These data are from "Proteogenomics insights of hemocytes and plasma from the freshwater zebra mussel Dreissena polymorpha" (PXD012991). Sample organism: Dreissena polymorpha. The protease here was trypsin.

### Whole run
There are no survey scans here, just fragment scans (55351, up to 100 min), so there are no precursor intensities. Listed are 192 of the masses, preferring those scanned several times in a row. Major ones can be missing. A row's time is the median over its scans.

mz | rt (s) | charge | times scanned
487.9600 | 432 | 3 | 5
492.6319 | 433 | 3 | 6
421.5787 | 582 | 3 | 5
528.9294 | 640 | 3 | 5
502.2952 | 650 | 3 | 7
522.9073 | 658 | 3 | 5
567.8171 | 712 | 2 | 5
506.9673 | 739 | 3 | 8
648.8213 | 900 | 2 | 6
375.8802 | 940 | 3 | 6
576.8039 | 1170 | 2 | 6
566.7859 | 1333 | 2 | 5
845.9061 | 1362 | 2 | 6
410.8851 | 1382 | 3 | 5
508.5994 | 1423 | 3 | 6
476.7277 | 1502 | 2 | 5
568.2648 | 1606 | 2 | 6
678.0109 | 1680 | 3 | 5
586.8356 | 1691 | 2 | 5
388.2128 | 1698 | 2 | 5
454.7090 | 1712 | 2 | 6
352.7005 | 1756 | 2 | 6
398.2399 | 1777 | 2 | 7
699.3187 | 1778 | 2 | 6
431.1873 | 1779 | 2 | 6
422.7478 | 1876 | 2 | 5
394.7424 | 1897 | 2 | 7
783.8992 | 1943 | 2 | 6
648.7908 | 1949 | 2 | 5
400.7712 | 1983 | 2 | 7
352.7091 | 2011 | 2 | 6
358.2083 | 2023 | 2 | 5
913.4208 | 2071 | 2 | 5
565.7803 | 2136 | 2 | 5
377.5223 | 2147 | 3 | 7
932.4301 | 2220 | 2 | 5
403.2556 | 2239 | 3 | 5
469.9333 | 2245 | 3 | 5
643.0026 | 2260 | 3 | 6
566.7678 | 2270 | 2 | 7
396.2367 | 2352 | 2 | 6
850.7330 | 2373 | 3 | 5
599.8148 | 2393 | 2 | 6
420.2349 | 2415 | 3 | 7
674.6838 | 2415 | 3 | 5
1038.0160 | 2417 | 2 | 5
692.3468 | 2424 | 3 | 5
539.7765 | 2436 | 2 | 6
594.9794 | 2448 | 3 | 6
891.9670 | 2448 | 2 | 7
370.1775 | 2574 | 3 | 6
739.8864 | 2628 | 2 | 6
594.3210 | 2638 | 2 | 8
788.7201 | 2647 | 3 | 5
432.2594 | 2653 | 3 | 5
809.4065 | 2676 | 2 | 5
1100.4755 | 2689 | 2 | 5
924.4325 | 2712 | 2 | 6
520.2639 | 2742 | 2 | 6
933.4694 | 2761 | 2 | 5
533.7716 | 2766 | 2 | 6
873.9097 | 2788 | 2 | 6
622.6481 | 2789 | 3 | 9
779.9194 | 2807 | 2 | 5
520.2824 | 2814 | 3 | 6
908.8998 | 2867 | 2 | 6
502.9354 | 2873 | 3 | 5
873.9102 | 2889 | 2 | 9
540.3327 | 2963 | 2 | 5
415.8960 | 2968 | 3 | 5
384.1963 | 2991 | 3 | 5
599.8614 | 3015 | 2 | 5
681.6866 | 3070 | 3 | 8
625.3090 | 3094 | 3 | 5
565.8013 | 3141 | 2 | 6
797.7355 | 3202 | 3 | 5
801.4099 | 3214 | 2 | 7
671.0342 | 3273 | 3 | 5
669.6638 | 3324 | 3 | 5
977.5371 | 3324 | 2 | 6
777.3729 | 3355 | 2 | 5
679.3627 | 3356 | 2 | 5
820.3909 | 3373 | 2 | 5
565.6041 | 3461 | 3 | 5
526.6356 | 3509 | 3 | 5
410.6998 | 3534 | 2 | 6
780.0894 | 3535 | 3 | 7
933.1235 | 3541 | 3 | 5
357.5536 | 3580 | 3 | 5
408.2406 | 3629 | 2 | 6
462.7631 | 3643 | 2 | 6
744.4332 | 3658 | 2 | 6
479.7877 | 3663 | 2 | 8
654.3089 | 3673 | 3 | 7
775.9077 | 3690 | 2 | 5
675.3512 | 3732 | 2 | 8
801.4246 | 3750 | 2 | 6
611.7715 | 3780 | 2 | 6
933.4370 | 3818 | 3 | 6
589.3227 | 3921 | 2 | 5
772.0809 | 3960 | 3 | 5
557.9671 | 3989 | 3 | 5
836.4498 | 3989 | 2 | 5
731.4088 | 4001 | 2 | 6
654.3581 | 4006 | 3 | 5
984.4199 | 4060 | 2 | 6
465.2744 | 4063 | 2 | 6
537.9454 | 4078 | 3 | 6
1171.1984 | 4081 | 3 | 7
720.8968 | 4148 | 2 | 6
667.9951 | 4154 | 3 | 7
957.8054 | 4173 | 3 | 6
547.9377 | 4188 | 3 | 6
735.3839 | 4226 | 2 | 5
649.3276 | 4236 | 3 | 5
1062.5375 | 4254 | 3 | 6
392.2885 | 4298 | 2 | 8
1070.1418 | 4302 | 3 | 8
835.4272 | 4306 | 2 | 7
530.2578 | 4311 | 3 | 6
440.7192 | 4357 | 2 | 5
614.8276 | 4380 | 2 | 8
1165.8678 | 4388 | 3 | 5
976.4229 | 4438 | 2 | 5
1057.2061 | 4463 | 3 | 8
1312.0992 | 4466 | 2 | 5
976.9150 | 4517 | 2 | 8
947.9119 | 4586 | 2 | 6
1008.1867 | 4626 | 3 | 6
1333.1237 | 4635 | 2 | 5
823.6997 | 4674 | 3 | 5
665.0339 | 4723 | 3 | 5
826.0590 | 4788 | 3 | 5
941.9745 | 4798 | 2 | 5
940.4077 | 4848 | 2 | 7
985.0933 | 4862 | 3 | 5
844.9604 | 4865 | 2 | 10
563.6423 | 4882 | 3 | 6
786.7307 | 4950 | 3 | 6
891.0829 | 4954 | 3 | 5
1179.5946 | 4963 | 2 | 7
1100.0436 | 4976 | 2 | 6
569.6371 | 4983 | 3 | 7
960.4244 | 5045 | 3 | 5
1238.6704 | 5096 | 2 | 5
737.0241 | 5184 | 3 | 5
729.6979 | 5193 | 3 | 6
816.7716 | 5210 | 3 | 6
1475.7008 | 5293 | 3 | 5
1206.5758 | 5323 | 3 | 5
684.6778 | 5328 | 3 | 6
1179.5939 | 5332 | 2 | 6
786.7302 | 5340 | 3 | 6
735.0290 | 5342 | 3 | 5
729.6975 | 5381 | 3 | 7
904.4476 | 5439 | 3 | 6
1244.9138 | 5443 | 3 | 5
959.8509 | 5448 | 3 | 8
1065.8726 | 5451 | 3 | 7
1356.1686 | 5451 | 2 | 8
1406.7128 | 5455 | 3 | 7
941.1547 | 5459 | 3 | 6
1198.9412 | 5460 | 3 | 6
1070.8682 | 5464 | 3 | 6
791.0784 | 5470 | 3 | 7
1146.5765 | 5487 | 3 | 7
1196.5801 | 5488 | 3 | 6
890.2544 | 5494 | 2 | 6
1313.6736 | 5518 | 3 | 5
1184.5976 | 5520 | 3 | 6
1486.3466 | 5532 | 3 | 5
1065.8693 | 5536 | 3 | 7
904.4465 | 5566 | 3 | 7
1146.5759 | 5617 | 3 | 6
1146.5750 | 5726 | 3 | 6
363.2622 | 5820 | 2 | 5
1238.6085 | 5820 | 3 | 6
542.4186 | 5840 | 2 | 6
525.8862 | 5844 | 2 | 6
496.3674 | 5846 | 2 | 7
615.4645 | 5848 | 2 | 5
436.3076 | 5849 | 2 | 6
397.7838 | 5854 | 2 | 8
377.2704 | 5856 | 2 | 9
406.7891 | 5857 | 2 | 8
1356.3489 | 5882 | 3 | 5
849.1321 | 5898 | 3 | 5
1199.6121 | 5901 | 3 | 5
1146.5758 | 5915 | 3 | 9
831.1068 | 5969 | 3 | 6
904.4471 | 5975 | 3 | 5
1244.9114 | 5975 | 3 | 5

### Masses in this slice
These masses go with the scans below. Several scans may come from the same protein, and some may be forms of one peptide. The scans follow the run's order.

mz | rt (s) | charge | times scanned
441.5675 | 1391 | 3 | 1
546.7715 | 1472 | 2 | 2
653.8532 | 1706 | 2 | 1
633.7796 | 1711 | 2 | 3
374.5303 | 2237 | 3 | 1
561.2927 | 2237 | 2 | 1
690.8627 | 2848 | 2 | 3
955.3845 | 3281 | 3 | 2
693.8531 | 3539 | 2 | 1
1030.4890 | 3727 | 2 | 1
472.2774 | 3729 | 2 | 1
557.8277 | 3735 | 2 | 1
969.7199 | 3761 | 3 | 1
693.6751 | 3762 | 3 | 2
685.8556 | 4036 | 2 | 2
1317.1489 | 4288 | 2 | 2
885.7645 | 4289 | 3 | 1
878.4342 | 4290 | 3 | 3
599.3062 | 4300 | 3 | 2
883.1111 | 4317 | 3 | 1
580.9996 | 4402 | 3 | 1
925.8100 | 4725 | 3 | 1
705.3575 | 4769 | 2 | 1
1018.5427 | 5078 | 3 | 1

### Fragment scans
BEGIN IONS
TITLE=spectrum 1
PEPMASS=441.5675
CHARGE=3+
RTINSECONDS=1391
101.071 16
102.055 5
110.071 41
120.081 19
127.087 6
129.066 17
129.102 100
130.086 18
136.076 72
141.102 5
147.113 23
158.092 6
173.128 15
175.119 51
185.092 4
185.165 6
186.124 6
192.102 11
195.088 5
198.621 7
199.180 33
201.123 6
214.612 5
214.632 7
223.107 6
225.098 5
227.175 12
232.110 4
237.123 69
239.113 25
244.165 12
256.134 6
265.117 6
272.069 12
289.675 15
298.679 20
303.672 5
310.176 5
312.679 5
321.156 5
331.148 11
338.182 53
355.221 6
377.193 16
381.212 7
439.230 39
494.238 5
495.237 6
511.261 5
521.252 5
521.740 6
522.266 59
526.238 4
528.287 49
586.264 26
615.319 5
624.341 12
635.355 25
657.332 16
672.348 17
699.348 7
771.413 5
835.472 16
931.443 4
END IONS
Sequence: GKTHSLLM[Oxidation]TYR - 0.98
Source protein: Integrin beta (DPMN_058430, A0A9D4C1R3)
Peak identities: 110.071 Imm-H, 136.076 Imm-Y, 158.092 y1-NH3, 175.119 y1, 186.124 b2, 256.134 b5 2+, 303.672 b6-H2O 2+, 312.679 b6 2+, 321.156 y2-NH3, 338.182 y2, 439.230 y3, 494.238 b5-NH3, 511.261 b5, 522.266 y4-CH4SO, 586.264 y4, 624.341 b6, 635.355 y5-CH4SO, 699.348 y5, 835.472 y7-CH4SO
Likely also present: TYQC[Carbamidomethyl]VGPHAYK/3 at m/z 441.88, with 147.113 y1, 265.117 b2, 310.176 y2, 381.212 y3, 672.348 y6, 771.413 y7, 931.443 y8

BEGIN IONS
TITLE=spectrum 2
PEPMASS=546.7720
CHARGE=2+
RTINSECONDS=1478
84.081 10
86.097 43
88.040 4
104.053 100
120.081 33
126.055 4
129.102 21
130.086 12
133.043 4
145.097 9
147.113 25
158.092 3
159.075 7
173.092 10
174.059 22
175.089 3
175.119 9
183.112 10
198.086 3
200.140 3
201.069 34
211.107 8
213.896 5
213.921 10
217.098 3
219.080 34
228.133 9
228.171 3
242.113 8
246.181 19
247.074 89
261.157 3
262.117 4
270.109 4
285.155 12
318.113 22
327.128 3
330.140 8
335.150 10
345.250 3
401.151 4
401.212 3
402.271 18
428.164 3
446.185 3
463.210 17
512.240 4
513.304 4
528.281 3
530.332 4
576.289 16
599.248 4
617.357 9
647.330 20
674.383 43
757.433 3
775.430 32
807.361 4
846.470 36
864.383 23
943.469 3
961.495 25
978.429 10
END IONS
Sequence: MDATGSQGVVK - 0.99
Source protein: Integrin beta (DPMN_058430, A0A9D4C1R3)
Peak identities: 84.081 Imm-K-NH3, 88.040 Imm-D, 104.053 Imm-M, 129.102 y1-H2O, 130.086 y1-NH3, 145.097 AT-CO internal, 147.113 y1, 159.075 TG internal, 173.092 AT internal, 219.080 a2, 228.171 y2-H2O, 246.181 y2, 247.074 b2, 285.155 QGV internal, 318.113 b3, 330.140 GSQG internal, 345.250 y3, 401.151 b4-H2O, 402.271 y4, 513.304 y5-NH3, 530.332 y5, 617.357 y6, 674.383 y7, 775.430 y8, 846.470 y9, 961.495 y10

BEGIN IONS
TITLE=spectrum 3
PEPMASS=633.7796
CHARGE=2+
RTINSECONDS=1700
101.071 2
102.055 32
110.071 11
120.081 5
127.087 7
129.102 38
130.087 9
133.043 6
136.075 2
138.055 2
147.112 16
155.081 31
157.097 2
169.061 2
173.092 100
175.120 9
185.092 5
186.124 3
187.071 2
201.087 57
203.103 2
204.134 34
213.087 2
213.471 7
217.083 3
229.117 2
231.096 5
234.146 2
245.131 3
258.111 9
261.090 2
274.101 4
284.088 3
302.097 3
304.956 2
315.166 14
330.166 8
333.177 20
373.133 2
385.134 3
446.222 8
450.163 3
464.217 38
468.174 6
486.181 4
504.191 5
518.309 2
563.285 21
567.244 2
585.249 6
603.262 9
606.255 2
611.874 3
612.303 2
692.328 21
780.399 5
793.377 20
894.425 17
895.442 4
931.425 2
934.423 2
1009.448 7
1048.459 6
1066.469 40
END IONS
Sequence: AEGDTTEVMEGK - 0.99
Source protein: Integrin beta (DPMN_058430, A0A9D4C1R3)
Peak identities: 102.055 Imm-E, 129.102 y1-H2O, 130.087 y1-NH3, 147.112 y1, 169.061 EG-H2O internal, 173.092 a2, 185.092 TT-H2O internal, 186.124 y2-H2O, 187.071 EG internal, 201.087 b2, 203.103 TT internal, 204.134 y2, 213.087 TE-H2O internal, 217.083 DT internal, 229.117 EV internal, 231.096 TE internal, 258.111 b3, 261.090 ME internal, 274.101 GDT internal, 284.088 EGD-H2O internal, 302.097 EGD internal, 315.166 y3-H2O, 330.166 TEV internal, 333.177 y3, 373.133 b4, 464.217 y4, 563.285 y5, 692.328 y6, 793.377 y7, 894.425 y8, 1009.448 y9, 1048.459 y10-H2O, 1066.469 y10

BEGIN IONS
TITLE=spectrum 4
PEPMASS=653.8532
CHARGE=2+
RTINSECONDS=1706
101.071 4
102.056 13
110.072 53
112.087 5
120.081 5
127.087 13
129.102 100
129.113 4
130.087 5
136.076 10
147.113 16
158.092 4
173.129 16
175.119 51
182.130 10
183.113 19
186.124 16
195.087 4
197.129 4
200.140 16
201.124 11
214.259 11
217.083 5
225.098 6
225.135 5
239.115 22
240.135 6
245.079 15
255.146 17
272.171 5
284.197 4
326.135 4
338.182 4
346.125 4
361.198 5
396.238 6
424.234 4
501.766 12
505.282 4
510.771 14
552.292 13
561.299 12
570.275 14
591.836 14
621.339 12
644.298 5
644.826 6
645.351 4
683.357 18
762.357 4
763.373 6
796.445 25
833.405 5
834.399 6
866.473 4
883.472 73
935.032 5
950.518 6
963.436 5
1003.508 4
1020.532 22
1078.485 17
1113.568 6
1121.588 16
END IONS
Compared with scan 1, the neutral mass is about 15.99 Da lighter. The peaks in common include that scan's b2, y1 and y2. Moved by the same mass: that scan's y4 to 570.275, y5 to 683.357.
Sequence: GKTHSLLMTYR - 0.99
Source protein: Integrin beta (DPMN_058430, A0A9D4C1R3)
Peak identities: 110.072 Imm-H, 112.087 Imm-R-NH3, 129.113 Imm-R, 136.076 Imm-Y, 158.092 y1-NH3, 173.129 SL-CO internal, 175.119 y1, 183.113 SL-H2O internal, 186.124 b2, 201.124 SL internal, 225.098 HS internal, 239.115 TH internal, 338.182 y2, 396.238 a4, 424.234 b4, 501.766 y8-H2O 2+, 510.771 y8 2+, 552.292 y9-H2O 2+, 561.299 y9 2+, 570.275 y4, 683.357 y5, 796.445 y6, 883.472 y7, 1003.508 y8-NH3, 1020.532 y8, 1121.588 y9

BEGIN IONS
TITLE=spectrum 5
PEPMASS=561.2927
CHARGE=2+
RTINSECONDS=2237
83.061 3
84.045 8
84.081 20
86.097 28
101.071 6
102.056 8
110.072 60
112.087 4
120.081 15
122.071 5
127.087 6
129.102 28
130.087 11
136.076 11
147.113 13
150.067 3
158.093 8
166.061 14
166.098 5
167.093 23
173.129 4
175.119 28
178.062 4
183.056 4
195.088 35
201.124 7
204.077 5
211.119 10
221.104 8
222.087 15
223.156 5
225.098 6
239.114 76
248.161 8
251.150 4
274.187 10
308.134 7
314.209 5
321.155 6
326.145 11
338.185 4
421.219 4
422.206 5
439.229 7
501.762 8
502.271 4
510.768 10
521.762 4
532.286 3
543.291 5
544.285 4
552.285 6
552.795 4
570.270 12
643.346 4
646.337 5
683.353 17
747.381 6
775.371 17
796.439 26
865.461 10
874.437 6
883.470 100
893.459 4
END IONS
Against scan 4, this peptide measures about 185.12 Da lighter. Recurring here: scan 4's y1, y2, y4, y6, y7 and y8 2+. Shifted by that mass: scan 4's b4 to 239.114 (b2 here).
Sequence: THSLLMTYR - 0.99
Source protein: Integrin beta (DPMN_058430, A0A9D4C1R3)
Peak identities: 86.097 Imm-L/I, 110.072 Imm-H, 112.087 Imm-R-NH3, 136.076 Imm-Y, 158.093 y1-NH3, 173.129 SL-CO internal, 175.119 y1, 201.124 SL internal, 211.119 a2, 221.104 b2-H2O, 225.098 HS internal, 239.114 b2, 308.134 b3-H2O, 314.209 SLL internal, 321.155 y2-NH3, 326.145 b3, 338.185 y2, 421.219 b4-H2O, 422.206 y3-NH3, 439.229 b4, 501.762 y8-H2O 2+, 510.768 y8 2+, 552.285 parent-H2O 2+, 570.270 y4, 683.353 b6, 796.439 y6, 865.461 y7-H2O, 883.470 y7

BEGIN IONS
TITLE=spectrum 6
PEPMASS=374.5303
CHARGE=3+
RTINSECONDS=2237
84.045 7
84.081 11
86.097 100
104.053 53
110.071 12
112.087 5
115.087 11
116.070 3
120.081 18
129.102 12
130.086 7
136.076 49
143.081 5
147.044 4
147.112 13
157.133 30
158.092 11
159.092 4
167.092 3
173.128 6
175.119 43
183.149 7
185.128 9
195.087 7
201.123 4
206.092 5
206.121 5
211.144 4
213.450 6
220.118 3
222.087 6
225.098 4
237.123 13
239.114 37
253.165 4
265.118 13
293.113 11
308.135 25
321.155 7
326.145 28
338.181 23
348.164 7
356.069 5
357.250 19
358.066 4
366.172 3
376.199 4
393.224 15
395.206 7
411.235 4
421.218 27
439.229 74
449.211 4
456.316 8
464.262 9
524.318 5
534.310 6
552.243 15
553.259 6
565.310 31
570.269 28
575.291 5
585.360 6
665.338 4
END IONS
The same neutral mass as scan 5, in a different charge state and at about the same time. Shared peaks include scan 5's b2, b3, b4, y1, y2 and y4.
Sequence: THSLLMTYR - 0.99
Source protein: Integrin beta (DPMN_058430, A0A9D4C1R3)
Peak identities: 86.097 Imm-L/I, 104.053 Imm-M, 110.071 Imm-H, 112.087 Imm-R-NH3, 136.076 Imm-Y, 158.092 y1-NH3, 173.128 SL-CO internal, 175.119 y1, 201.123 SL internal, 220.118 b4 2+, 225.098 HS internal, 237.123 TY-CO internal, 239.114 b2, 265.118 TY internal, 308.135 b3-H2O, 321.155 y2-NH3, 326.145 b3, 338.181 y2, 411.235 a4, 421.218 b4-H2O, 439.229 b4, 570.269 y4, 665.338 b6-H2O

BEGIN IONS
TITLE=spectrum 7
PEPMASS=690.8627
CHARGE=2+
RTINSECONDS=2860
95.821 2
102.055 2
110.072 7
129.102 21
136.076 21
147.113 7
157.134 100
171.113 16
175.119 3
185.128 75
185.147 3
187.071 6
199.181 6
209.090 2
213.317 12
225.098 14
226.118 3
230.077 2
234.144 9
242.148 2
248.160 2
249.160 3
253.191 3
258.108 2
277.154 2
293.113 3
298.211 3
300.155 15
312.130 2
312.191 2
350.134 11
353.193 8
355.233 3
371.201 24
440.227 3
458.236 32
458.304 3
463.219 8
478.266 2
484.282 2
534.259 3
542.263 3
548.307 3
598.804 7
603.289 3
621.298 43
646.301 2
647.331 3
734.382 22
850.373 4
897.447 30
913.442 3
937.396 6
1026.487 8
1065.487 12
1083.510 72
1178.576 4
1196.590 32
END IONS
Sequence: AIIGEYIYSHSK - 0.99
Source protein: Integrin beta (DPMN_058430, A0A9D4C1R3)
Peak identities: 102.055 Imm-E, 110.072 Imm-H, 129.102 y1-H2O, 136.076 Imm-Y, 147.113 y1, 157.134 a2, 171.113 IG internal, 185.128 b2, 187.071 GE internal, 225.098 SH internal, 234.144 y2, 249.160 YI-CO internal, 277.154 YI internal, 293.113 EY internal, 298.211 b3, 300.155 IGE internal, 312.130 SHS internal, 350.134 GEY internal, 353.193 y3-H2O, 355.233 b4, 371.201 y3, 440.227 y4-H2O, 458.236 y4, 463.219 IGEY internal, 484.282 b5, 542.263 y9 2+, 598.804 y10 2+, 603.289 y5-H2O, 621.298 y5, 647.331 b6, 734.382 y6, 897.447 y7, 1026.487 y8, 1065.487 y9-H2O, 1083.510 y9, 1178.576 y10-H2O, 1196.590 y10

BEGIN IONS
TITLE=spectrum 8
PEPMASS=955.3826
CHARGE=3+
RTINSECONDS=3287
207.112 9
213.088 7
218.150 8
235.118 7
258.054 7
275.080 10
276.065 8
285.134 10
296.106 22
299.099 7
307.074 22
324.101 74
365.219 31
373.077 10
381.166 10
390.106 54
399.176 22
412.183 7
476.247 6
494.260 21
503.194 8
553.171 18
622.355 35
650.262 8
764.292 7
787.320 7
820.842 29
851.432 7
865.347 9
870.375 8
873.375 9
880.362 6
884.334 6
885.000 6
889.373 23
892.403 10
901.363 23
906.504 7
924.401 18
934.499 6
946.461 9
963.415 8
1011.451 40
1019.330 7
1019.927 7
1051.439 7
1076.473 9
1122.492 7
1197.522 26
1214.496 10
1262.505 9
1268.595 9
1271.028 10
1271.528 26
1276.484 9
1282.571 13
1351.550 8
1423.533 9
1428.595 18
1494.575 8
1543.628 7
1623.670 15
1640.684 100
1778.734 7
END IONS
Sequence: YC[Carbamidomethyl]NDC[Carbamidomethyl]INFHPDC[Carbamidomethyl]AWC[Carbamidomethyl]NDKEFAK - 0.99
Source protein: Integrin beta (DPMN_058430, A0A9D4C1R3)
Peak identities: 213.088 PD internal, 218.150 y2, 235.118 HP internal, 275.080 C[Carbamidomethyl]N internal, 276.065 DC[Carbamidomethyl] internal, 285.134 FH internal, 296.106 a2, 324.101 b2, 365.219 y3, 390.106 C[Carbamidomethyl]ND internal, 399.176 NFH internal, 476.247 y4-H2O, 494.260 y4, 503.194 NDC[Carbamidomethyl]I internal, 553.171 b4, 622.355 y5, 820.842 y13 2+, 851.432 y7, 880.362 y14-H2O 2+, 889.373 y14 2+, 1011.451 y8, 1019.927 y16 2+, 1076.473 y17 2+, 1197.522 y9, 1262.505 y20-NH3 2+, 1271.028 y20 2+, 1271.528 y20 2+ 13C, 1428.595 y11, 1543.628 y12, 1623.670 y13-NH3, 1640.684 y13

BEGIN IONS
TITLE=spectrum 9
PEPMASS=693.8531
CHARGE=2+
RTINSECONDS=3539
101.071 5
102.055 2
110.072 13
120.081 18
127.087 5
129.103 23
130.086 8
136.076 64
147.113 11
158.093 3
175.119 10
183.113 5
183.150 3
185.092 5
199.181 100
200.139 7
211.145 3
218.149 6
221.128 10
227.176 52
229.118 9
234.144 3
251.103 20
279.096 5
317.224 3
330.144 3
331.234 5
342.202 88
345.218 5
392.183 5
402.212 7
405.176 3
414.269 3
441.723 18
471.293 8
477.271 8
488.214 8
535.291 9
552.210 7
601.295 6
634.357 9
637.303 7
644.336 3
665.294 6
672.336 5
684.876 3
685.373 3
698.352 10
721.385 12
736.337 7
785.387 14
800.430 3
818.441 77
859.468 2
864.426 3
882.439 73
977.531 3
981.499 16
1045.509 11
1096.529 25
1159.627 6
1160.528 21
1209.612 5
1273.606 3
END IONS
Sequence: ILDYPSYGM[Oxidation]LAK - 0.99
Source protein: Integrin beta (DPMN_058430, A0A9D4C1R3)
Peak identities: 129.103 y1-H2O, 130.086 y1-NH3, 136.076 Imm-Y, 147.113 y1, 185.092 PS internal, 199.181 a2, 200.139 y2-H2O, 218.149 y2, 227.176 b2, 229.118 LD internal, 251.103 SY internal, 279.096 DY internal, 331.234 y3, 342.202 b3, 392.183 LDY internal, 405.176 PSYG internal, 414.269 y4-CH4SO, 441.723 y8 2+, 471.293 y5-CH4SO, 535.291 y5, 552.210 PSYGM[Oxidation] internal, 634.357 y6-CH4SO, 665.294 PSYGM[Oxidation]L internal, 698.352 y6, 721.385 y7-CH4SO, 785.387 y7, 818.441 y8-CH4SO, 864.426 y8-H2O, 882.439 y8, 981.499 y9-CH4SO, 1045.509 y9, 1096.529 y10-CH4SO, 1160.528 y10, 1209.612 y11-CH4SO, 1273.606 y11

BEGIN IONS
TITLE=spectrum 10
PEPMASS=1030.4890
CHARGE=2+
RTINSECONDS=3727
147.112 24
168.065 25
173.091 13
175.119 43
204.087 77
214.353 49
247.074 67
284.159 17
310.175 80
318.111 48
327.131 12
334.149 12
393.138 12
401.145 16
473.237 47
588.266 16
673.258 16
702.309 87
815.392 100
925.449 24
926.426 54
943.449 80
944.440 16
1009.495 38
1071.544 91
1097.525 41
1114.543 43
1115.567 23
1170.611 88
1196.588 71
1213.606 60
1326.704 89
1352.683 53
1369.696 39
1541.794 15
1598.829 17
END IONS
Sequence: unknown

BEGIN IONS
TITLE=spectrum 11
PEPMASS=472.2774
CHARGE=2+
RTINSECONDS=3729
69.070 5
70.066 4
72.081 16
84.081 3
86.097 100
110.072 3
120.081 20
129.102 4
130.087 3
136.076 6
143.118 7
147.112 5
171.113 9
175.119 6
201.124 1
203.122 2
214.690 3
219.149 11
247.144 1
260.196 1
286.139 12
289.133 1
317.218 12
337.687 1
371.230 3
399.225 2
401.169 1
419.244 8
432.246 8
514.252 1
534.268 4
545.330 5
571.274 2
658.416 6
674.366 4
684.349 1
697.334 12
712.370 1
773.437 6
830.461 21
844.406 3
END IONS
Sequence: IGDLIDGLK - 0.99
Source protein: Integrin beta (DPMN_058430, A0A9D4C1R3)
Peak identities: 84.081 Imm-K-NH3, 86.097 Imm-L/I, 129.102 y1-H2O, 130.087 y1-NH3, 143.118 a2, 147.112 y1, 171.113 b2, 260.196 y2, 286.139 b3, 317.218 y3, 371.230 a4, 399.225 b4, 432.246 y4, 545.330 y5, 658.416 y6, 684.349 b7, 773.437 y7, 830.461 y8

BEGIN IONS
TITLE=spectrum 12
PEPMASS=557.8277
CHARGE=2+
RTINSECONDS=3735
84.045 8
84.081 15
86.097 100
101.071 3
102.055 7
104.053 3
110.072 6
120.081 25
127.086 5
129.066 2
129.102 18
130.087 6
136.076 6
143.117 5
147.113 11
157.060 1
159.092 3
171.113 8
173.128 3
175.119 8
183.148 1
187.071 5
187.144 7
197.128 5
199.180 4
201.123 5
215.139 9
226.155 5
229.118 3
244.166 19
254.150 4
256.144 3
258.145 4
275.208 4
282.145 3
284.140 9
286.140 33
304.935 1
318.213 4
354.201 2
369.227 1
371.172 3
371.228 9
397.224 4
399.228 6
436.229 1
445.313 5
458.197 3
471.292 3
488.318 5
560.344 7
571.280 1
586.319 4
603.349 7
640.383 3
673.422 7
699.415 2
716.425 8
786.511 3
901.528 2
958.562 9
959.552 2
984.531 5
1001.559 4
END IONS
Compared with scan 11, the neutral mass is about 171.10 Da heavier. Shared peaks include that scan's b2, b3, b4 and y1. Shifted by that mass: scan 11's y3 to 488.318 (y4 here), y4 to 603.349 (y5 here), y5 to 716.425 (y6 here), y8 to 1001.559 (y9 here).
Sequence: IGDLIDGLK[Carbamyl]K - 0.85
Source protein: Integrin beta (DPMN_058430, A0A9D4C1R3)
Peak identities: 84.081 Imm-K-NH3, 86.097 Imm-L/I, 129.102 y1-H2O, 130.087 y1-NH3, 143.117 a2, 147.113 y1, 171.113 b2, 201.123 DL-CO internal, 229.118 DL internal, 258.145 a3, 286.140 b3, 318.213 y2, 371.228 a4, 399.228 b4, 471.292 y4-NH3, 488.318 y4, 586.319 y5-NH3, 603.349 y5, 716.425 y6, 984.531 y9-NH3, 1001.559 y9

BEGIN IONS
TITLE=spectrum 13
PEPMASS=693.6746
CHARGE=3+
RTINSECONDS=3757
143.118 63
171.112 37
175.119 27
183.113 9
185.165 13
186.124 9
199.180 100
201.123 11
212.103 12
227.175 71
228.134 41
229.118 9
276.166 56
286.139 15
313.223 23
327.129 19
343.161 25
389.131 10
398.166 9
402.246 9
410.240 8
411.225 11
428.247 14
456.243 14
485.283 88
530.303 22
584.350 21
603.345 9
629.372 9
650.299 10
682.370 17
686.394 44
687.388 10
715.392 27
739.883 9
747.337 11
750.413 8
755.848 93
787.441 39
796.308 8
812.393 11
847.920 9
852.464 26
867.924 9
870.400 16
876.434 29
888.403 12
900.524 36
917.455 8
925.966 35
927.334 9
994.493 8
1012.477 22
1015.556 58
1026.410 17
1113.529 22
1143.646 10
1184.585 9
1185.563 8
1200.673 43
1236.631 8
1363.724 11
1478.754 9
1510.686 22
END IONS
Sequence: LGGIDLPNDATC[Carbamidomethyl]HMVPNVR - 0.99
Source protein: Integrin beta (DPMN_058430, A0A9D4C1R3)
Peak identities: 143.118 a2, 171.112 b2, 175.119 y1, 228.134 b3, 286.139 GID internal, 327.129 PND internal, 343.161 GGID internal, 398.166 PNDA internal, 410.240 VPNV internal, 428.247 a5, 456.243 b5, 485.283 y4, 584.350 y5, 650.299 y11 2+, 715.392 y6, 747.337 y13-NH3 2+, 755.848 y13 2+, 812.393 y14 2+, 1012.477 y8, 1113.529 y9, 1510.686 y13
Likely also present: LLVGSEDYGKDLTGVQNLR/3 at m/z 693.04, with 227.175 b2, 402.246 y3, 530.303 y4, 629.372 y5, 686.394 y6, 787.441 y7, 900.524 y8, 1015.556 y9, 1143.646 y10, 1200.673 y11, 1363.724 y12, 1478.754 y13

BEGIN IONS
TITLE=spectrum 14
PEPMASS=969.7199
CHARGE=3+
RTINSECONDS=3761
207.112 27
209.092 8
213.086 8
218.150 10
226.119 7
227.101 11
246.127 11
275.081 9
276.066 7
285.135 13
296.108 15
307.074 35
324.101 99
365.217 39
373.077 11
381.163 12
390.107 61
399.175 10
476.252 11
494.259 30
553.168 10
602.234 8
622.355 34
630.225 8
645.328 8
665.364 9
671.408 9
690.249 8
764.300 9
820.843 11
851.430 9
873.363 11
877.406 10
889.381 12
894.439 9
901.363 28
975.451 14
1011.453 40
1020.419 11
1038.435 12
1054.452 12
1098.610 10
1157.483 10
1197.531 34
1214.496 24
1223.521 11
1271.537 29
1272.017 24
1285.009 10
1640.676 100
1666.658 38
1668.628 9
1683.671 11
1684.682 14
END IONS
Sequence: no peptide assigned

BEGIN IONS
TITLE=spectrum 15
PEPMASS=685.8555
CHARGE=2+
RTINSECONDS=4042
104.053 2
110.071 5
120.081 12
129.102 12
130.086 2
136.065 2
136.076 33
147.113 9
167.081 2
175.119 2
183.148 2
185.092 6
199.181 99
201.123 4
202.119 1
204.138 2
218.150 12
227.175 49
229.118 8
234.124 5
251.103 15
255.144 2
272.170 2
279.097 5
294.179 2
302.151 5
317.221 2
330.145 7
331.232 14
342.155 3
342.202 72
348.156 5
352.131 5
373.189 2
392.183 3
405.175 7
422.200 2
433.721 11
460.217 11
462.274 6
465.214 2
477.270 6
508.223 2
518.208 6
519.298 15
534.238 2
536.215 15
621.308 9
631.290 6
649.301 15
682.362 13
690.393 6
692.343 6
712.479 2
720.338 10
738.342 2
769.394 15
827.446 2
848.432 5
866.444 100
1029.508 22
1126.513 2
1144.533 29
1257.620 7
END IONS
Against scan 9, this peptide measures about 16.00 Da lighter. The peaks in common include scan 9's b2, b3, y1, y2 and y3. Shifted by that mass, divided by the ion's charge: that scan's y5 to 519.298, y6 to 682.362, y7 to 769.394, y8 to 866.444, y8 2+ to 433.721.
Sequence: ILDYPSYGMLAK - 0.99
Source protein: Integrin beta (DPMN_058430, A0A9D4C1R3)
Peak identities: 104.053 Imm-M, 129.102 y1-H2O, 130.086 y1-NH3, 136.076 Imm-Y, 147.113 y1, 167.081 PS-H2O internal, 185.092 PS internal, 199.181 a2, 201.123 y2-NH3, 218.150 y2, 227.175 b2, 229.118 LD internal, 251.103 SY internal, 279.097 DY internal, 302.151 GML internal, 330.145 YPS-H2O internal, 331.232 y3, 342.202 b3, 348.156 YPS internal, 352.131 YGM internal, 373.189 GMLA internal, 392.183 LDY internal, 405.175 PSYG internal, 433.721 y8 2+, 462.274 y4, 465.214 YGML internal, 519.298 y5, 536.215 PSYGM internal, 649.301 PSYGML internal, 682.362 y6, 769.394 y7, 848.432 y8-H2O, 866.444 y8, 1029.508 y9, 1144.533 y10, 1257.620 y11

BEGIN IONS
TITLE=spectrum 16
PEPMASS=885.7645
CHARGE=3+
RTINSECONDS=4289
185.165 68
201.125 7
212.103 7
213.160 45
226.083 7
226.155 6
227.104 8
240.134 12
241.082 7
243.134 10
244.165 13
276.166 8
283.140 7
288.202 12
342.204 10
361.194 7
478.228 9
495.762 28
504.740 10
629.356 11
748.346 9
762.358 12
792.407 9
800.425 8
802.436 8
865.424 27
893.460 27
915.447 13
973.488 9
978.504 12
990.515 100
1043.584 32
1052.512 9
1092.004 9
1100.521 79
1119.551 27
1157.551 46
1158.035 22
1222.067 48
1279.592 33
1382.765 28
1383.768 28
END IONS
Sequence: none found

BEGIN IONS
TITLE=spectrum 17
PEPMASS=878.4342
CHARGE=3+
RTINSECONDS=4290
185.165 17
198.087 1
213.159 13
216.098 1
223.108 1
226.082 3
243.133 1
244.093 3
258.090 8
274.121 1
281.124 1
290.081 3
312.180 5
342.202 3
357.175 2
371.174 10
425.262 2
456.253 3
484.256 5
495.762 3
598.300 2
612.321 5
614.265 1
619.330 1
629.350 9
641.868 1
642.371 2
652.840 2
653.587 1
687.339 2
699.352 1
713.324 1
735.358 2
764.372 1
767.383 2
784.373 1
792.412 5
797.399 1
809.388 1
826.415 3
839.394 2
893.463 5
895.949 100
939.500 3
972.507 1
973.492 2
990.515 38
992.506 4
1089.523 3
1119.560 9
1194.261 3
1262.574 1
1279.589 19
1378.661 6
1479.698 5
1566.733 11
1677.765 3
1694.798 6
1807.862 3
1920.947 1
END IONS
Sequence: VLENPC[Carbamidomethyl]LIQSTVC[Carbamidomethyl]EPTYGFIHR - 0.99
Source protein: Integrin beta (DPMN_058430, A0A9D4C1R3)
Peak identities: 185.165 a2, 198.087 QS-H2O internal, 213.159 b2, 216.098 QS internal, 226.082 EN-H2O internal, 243.133 LE internal, 244.093 EN internal, 258.090 PC[Carbamidomethyl] internal, 274.121 C[Carbamidomethyl]L internal, 290.081 C[Carbamidomethyl]E internal, 312.180 y2, 342.202 b3, 357.175 LEN internal, 371.174 PC[Carbamidomethyl]L internal, 425.262 y3, 456.253 b4, 484.256 PC[Carbamidomethyl]LI internal, 495.762 y8 2+, 612.321 y5-NH3, 629.350 y5, 699.352 PC[Carbamidomethyl]LIQS internal, 713.324 b6, 792.412 y6, 809.388 b7-NH3, 826.415 b7, 839.394 y14-NH3 2+, 893.463 y7, 939.500 b8, 972.507 y8-H2O, 973.492 y8-NH3, 990.515 y8, 1089.523 y18 2+, 1119.560 y9, 1262.574 y10-NH3, 1279.589 y10, 1378.661 y11, 1479.698 y12, 1566.733 y13, 1677.765 y14-NH3, 1694.798 y14, 1807.862 y15, 1920.947 y16

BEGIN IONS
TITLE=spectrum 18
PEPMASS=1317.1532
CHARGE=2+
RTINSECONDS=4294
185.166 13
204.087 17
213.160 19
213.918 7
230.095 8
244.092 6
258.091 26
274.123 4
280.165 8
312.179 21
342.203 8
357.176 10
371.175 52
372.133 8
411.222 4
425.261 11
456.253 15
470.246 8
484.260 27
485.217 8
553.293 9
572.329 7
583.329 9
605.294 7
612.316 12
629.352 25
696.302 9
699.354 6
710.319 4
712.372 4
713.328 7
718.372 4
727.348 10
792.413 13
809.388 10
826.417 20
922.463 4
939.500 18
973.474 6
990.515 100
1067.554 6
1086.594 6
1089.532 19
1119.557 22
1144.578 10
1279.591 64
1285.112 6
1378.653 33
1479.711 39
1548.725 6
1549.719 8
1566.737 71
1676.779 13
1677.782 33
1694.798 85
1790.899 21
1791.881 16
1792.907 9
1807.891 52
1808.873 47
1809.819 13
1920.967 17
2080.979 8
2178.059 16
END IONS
Same neutral mass as scan 17, at another charge and at about the same time. Recurring here: that scan's y10, y11, y12, y13, y14, y15, y16 and y18 2+.
Sequence: VLENPC[Carbamidomethyl]LIQSTVC[Carbamidomethyl]EPTYGFIHR - 0.99
Source protein: Integrin beta (DPMN_058430, A0A9D4C1R3)
Peak identities: 185.166 a2, 213.160 b2, 230.095 PC[Carbamidomethyl]-CO internal, 244.092 EN internal, 258.091 PC[Carbamidomethyl] internal, 274.123 C[Carbamidomethyl]L internal, 312.179 y2, 342.203 b3, 357.176 LEN internal, 371.175 PC[Carbamidomethyl]L internal, 372.133 NPC[Carbamidomethyl] internal, 425.261 y3, 456.253 b4, 484.260 PC[Carbamidomethyl]LI internal, 485.217 NPC[Carbamidomethyl]L internal, 553.293 b5, 572.329 y4, 612.316 y5-NH3, 629.352 y5, 696.302 b6-NH3, 699.354 PC[Carbamidomethyl]LIQS internal, 713.328 b6, 792.413 y6, 809.388 b7-NH3, 826.417 b7, 922.463 b8-NH3, 939.500 b8, 973.474 y8-NH3, 990.515 y8, 1067.554 b9, 1089.532 y18 2+, 1119.557 y9, 1279.591 y10, 1378.653 y11, 1479.711 y12, 1548.725 y13-H2O, 1549.719 y13-NH3, 1566.737 y13, 1676.779 y14-H2O, 1677.782 y14-NH3, 1694.798 y14, 1807.891 y15, 1920.967 y16, 2080.979 y17, 2178.059 y18

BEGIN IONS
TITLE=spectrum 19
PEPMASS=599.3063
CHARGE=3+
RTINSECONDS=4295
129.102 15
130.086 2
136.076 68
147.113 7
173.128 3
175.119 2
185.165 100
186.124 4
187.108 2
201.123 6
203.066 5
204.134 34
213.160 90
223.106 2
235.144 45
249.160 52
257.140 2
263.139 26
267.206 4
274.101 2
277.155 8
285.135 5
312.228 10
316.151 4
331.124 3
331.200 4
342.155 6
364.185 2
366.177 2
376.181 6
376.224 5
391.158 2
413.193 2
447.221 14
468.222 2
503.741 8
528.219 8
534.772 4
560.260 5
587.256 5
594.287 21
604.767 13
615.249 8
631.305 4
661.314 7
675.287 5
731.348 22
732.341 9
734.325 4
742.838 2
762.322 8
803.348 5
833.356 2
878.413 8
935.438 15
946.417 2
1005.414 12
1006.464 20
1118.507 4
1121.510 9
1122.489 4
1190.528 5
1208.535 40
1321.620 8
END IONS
Sequence: VLVYISDAGFHFAGDGK - 0.99
Source protein: Integrin beta (DPMN_058430, A0A9D4C1R3)
Peak identities: 129.102 y1-H2O, 130.086 y1-NH3, 136.076 Imm-Y, 147.113 y1, 173.128 IS-CO internal, 185.165 a2, 186.124 y2-H2O, 187.108 y2-NH3, 201.123 IS internal, 203.066 SD internal, 204.134 y2, 213.160 b2, 235.144 VY-CO internal, 249.160 YI-CO internal, 257.140 FH-CO internal, 263.139 VY internal, 277.155 YI internal, 285.135 FH internal, 312.228 b3, 316.151 ISD internal, 331.124 SDAG internal, 342.155 GFH internal, 364.185 YIS internal, 366.177 y7 2+, 376.181 y4, 376.224 LVY internal, 391.158 DAGF internal, 413.193 AGFH internal, 447.221 y5, 468.222 y9 2+, 503.741 y10 2+, 594.287 y6, 604.767 y12 2+, 661.314 y13 2+, 731.348 y7, 734.325 y14-NH3 2+, 742.838 y14 2+, 878.413 y8, 935.438 y9, 1006.464 y10, 1121.510 y11, 1190.528 y12-H2O, 1208.535 y12, 1321.620 y13

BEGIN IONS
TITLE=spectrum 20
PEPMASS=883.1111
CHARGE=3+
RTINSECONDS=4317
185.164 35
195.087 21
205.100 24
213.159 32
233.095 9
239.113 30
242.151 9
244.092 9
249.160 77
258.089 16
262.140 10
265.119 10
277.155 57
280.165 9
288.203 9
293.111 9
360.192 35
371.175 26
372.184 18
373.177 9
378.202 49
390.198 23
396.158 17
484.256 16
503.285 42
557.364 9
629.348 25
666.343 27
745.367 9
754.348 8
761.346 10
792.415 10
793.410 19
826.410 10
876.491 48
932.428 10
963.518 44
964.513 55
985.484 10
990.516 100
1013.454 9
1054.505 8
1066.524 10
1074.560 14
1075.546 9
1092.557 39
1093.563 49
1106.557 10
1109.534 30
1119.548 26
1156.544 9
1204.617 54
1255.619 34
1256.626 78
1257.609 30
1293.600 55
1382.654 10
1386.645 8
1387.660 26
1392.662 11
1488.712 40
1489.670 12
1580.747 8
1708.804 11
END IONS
Sequence: VLENPC[Carbamidomethyl]LIQSTVC[Propionamide]EPTYGFIHR - 0.40
Source protein: Integrin beta (DPMN_058430, A0A9D4C1R3), if the peptide is right
Peak identities: 185.164 a2, 213.159 b2, 371.175 PC[Carbamidomethyl]L internal, 484.256 PC[Carbamidomethyl]LI internal, 629.348 y5, 792.415 y6, 826.410 b7, 990.516 y8, 1119.548 y9, 1255.619 b11, 1293.600 y10, 1392.662 y11, 1580.747 y13, 1708.804 y14

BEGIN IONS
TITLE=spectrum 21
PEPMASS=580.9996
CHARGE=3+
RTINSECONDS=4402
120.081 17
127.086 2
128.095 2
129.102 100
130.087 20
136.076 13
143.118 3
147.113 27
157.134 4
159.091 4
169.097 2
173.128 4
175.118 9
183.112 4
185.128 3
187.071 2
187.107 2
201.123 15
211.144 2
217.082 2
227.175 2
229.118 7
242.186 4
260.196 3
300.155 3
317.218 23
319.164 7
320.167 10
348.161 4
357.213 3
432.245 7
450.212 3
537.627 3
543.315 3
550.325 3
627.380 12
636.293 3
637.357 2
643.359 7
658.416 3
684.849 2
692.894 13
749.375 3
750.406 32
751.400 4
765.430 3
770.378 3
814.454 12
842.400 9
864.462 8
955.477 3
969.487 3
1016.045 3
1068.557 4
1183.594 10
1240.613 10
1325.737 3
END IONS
Compared with scan 11, the neutral mass is about 797.44 Da heavier. Recurring here: that scan's y1, y2, y3, y4 and y6.
Sequence: IKDVADRIGDLIDGLK - 0.99
Source protein: Integrin beta (DPMN_058430, A0A9D4C1R3)
Peak identities: 129.102 y1-H2O, 130.087 y1-NH3, 147.113 y1, 242.186 b2, 260.196 y2, 317.218 y3, 357.213 b3, 432.245 y4, 550.325 y10 2+, 643.359 y12 2+, 658.416 y6, 692.894 y13 2+, 750.406 y14 2+, 814.454 y15 2+

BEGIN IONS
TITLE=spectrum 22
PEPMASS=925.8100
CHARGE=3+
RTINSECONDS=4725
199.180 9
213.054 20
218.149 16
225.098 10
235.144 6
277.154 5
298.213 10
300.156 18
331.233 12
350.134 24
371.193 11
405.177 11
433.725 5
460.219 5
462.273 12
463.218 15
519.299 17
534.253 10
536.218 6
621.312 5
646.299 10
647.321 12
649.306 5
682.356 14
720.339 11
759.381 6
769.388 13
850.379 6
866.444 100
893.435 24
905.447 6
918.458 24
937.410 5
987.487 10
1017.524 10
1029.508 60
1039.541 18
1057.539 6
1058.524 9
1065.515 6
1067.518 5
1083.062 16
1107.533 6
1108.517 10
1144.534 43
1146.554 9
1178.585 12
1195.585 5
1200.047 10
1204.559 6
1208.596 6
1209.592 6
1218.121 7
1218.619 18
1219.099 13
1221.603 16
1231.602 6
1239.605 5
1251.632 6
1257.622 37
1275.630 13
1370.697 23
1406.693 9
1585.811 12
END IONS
Sequence: not identified

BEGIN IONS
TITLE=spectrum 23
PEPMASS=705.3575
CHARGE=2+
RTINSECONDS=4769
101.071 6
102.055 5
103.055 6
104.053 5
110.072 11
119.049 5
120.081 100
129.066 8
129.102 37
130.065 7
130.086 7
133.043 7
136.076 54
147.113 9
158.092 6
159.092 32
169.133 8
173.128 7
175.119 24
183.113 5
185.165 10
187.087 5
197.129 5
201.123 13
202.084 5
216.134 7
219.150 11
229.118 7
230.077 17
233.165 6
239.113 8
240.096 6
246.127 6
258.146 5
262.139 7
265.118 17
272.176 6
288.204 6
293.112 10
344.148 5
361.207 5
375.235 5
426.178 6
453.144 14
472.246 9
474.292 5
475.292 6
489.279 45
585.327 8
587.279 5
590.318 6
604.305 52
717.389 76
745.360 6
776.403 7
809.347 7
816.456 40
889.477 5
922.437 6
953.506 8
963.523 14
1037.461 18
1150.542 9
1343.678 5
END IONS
Sequence: DNNINAFFLVDK - 0.99
Source protein: Integrin beta (DPMN_058430, A0A9D4C1R3)
Peak identities: 120.081 Imm-F, 129.102 y1-H2O, 130.086 y1-NH3, 147.113 y1, 202.084 a2, 230.077 b2, 262.139 y2, 361.207 y3, 474.292 y4, 953.506 y8

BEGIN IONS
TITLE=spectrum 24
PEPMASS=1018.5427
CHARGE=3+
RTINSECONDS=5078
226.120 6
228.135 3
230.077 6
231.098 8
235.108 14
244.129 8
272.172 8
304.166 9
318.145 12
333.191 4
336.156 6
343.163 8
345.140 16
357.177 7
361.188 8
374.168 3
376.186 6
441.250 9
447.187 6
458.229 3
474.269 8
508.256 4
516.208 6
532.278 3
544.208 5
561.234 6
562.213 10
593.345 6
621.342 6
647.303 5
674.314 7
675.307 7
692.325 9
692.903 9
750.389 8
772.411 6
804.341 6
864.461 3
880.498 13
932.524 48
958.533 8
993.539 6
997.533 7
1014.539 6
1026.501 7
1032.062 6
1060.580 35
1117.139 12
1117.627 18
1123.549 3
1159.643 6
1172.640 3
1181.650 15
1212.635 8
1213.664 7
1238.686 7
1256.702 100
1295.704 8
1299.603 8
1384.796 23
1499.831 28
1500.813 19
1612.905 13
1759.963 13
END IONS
Sequence: SFTENIEIGFGVFIDKPVQPFTITTPR - 0.99
Source protein: Integrin beta (DPMN_058430, A0A9D4C1R3)
Peak identities: 226.120 QP internal, 228.135 NI internal, 231.098 TE internal, 235.108 b2, 244.129 DK internal, 272.172 y2, 304.166 FGV internal, 318.145 b3-H2O, 336.156 b3, 345.140 TEN internal, 357.177 ENI internal, 361.188 GFGV internal, 376.186 FID internal, 447.187 b4-H2O, 474.269 y4, 561.234 b5-H2O, 562.213 b5-NH3, 674.314 b6-H2O, 675.307 b6-NH3, 692.325 b6, 692.903 y12 2+, 804.341 b7-NH3, 880.498 y15 2+, 932.524 y8, 958.533 y17 2+, 997.533 b18 2+, 1032.062 y18 2+, 1060.580 y9, 1117.139 y20 2+, 1159.643 y10, 1172.640 y21-H2O 2+, 1181.650 y21 2+, 1238.686 y11-H2O, 1256.702 y11, 1384.796 y12, 1499.831 y13, 1612.905 y14, 1759.963 y15

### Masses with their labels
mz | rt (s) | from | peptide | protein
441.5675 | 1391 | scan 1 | GKTHSLLM[Oxidation]TYR | Integrin beta (A0A9D4C1R3)
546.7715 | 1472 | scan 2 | MDATGSQGVVK | Integrin beta (A0A9D4C1R3)
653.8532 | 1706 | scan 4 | GKTHSLLMTYR | Integrin beta (A0A9D4C1R3)
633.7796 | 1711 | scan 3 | AEGDTTEVMEGK | Integrin beta (A0A9D4C1R3)
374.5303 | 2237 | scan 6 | THSLLMTYR | Integrin beta (A0A9D4C1R3)
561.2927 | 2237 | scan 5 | THSLLMTYR | Integrin beta (A0A9D4C1R3)
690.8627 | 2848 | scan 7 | AIIGEYIYSHSK | Integrin beta (A0A9D4C1R3)
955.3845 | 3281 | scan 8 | YC[Carbamidomethyl]NDC[Carbamidomethyl]INFHPDC[Carbamidomethyl]AWC[Carbamidomethyl]NDKEFAK | Integrin beta (A0A9D4C1R3)
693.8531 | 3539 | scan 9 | ILDYPSYGM[Oxidation]LAK | Integrin beta (A0A9D4C1R3)
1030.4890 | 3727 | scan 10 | unknown | -
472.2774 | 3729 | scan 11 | IGDLIDGLK | Integrin beta (A0A9D4C1R3)
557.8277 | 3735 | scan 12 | IGDLIDGLK[Carbamyl]K | Integrin beta (A0A9D4C1R3)
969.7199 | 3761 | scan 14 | unknown | -
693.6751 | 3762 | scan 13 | LGGIDLPNDATC[Carbamidomethyl]HMVPNVR | Integrin beta (A0A9D4C1R3)
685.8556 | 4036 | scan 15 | ILDYPSYGMLAK | Integrin beta (A0A9D4C1R3)
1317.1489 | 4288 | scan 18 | VLENPC[Carbamidomethyl]LIQSTVC[Carbamidomethyl]EPTYGFIHR | Integrin beta (A0A9D4C1R3)
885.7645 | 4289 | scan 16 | unknown | -
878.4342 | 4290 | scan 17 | VLENPC[Carbamidomethyl]LIQSTVC[Carbamidomethyl]EPTYGFIHR | Integrin beta (A0A9D4C1R3)
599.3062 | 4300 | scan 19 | VLVYISDAGFHFAGDGK | Integrin beta (A0A9D4C1R3)
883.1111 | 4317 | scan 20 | VLENPC[Carbamidomethyl]LIQSTVC[Propionamide]EPTYGFIHR (only a guess) | Integrin beta (A0A9D4C1R3), if the peptide is right
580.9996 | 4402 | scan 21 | IKDVADRIGDLIDGLK | Integrin beta (A0A9D4C1R3)
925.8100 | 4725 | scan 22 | unknown | -
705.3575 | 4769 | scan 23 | DNNINAFFLVDK | Integrin beta (A0A9D4C1R3)
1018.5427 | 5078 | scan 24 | SFTENIEIGFGVFIDKPVQPFTITTPR | Integrin beta (A0A9D4C1R3)

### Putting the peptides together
- Scans 1, 2, 3, 4, 5, 6, 7, 8, 9, 11, 12, 13, 15, 17, 18, 19, 21, 23 and 24: 15 peptides of Integrin beta (DPMN_058430, A0A9D4C1R3). These scans cover residues 30-51, 107-117, 140-205, 257-292, 296-319, 323-334, 355-365 and 506-517 of its 519 residues. Scan 20 may belong here too.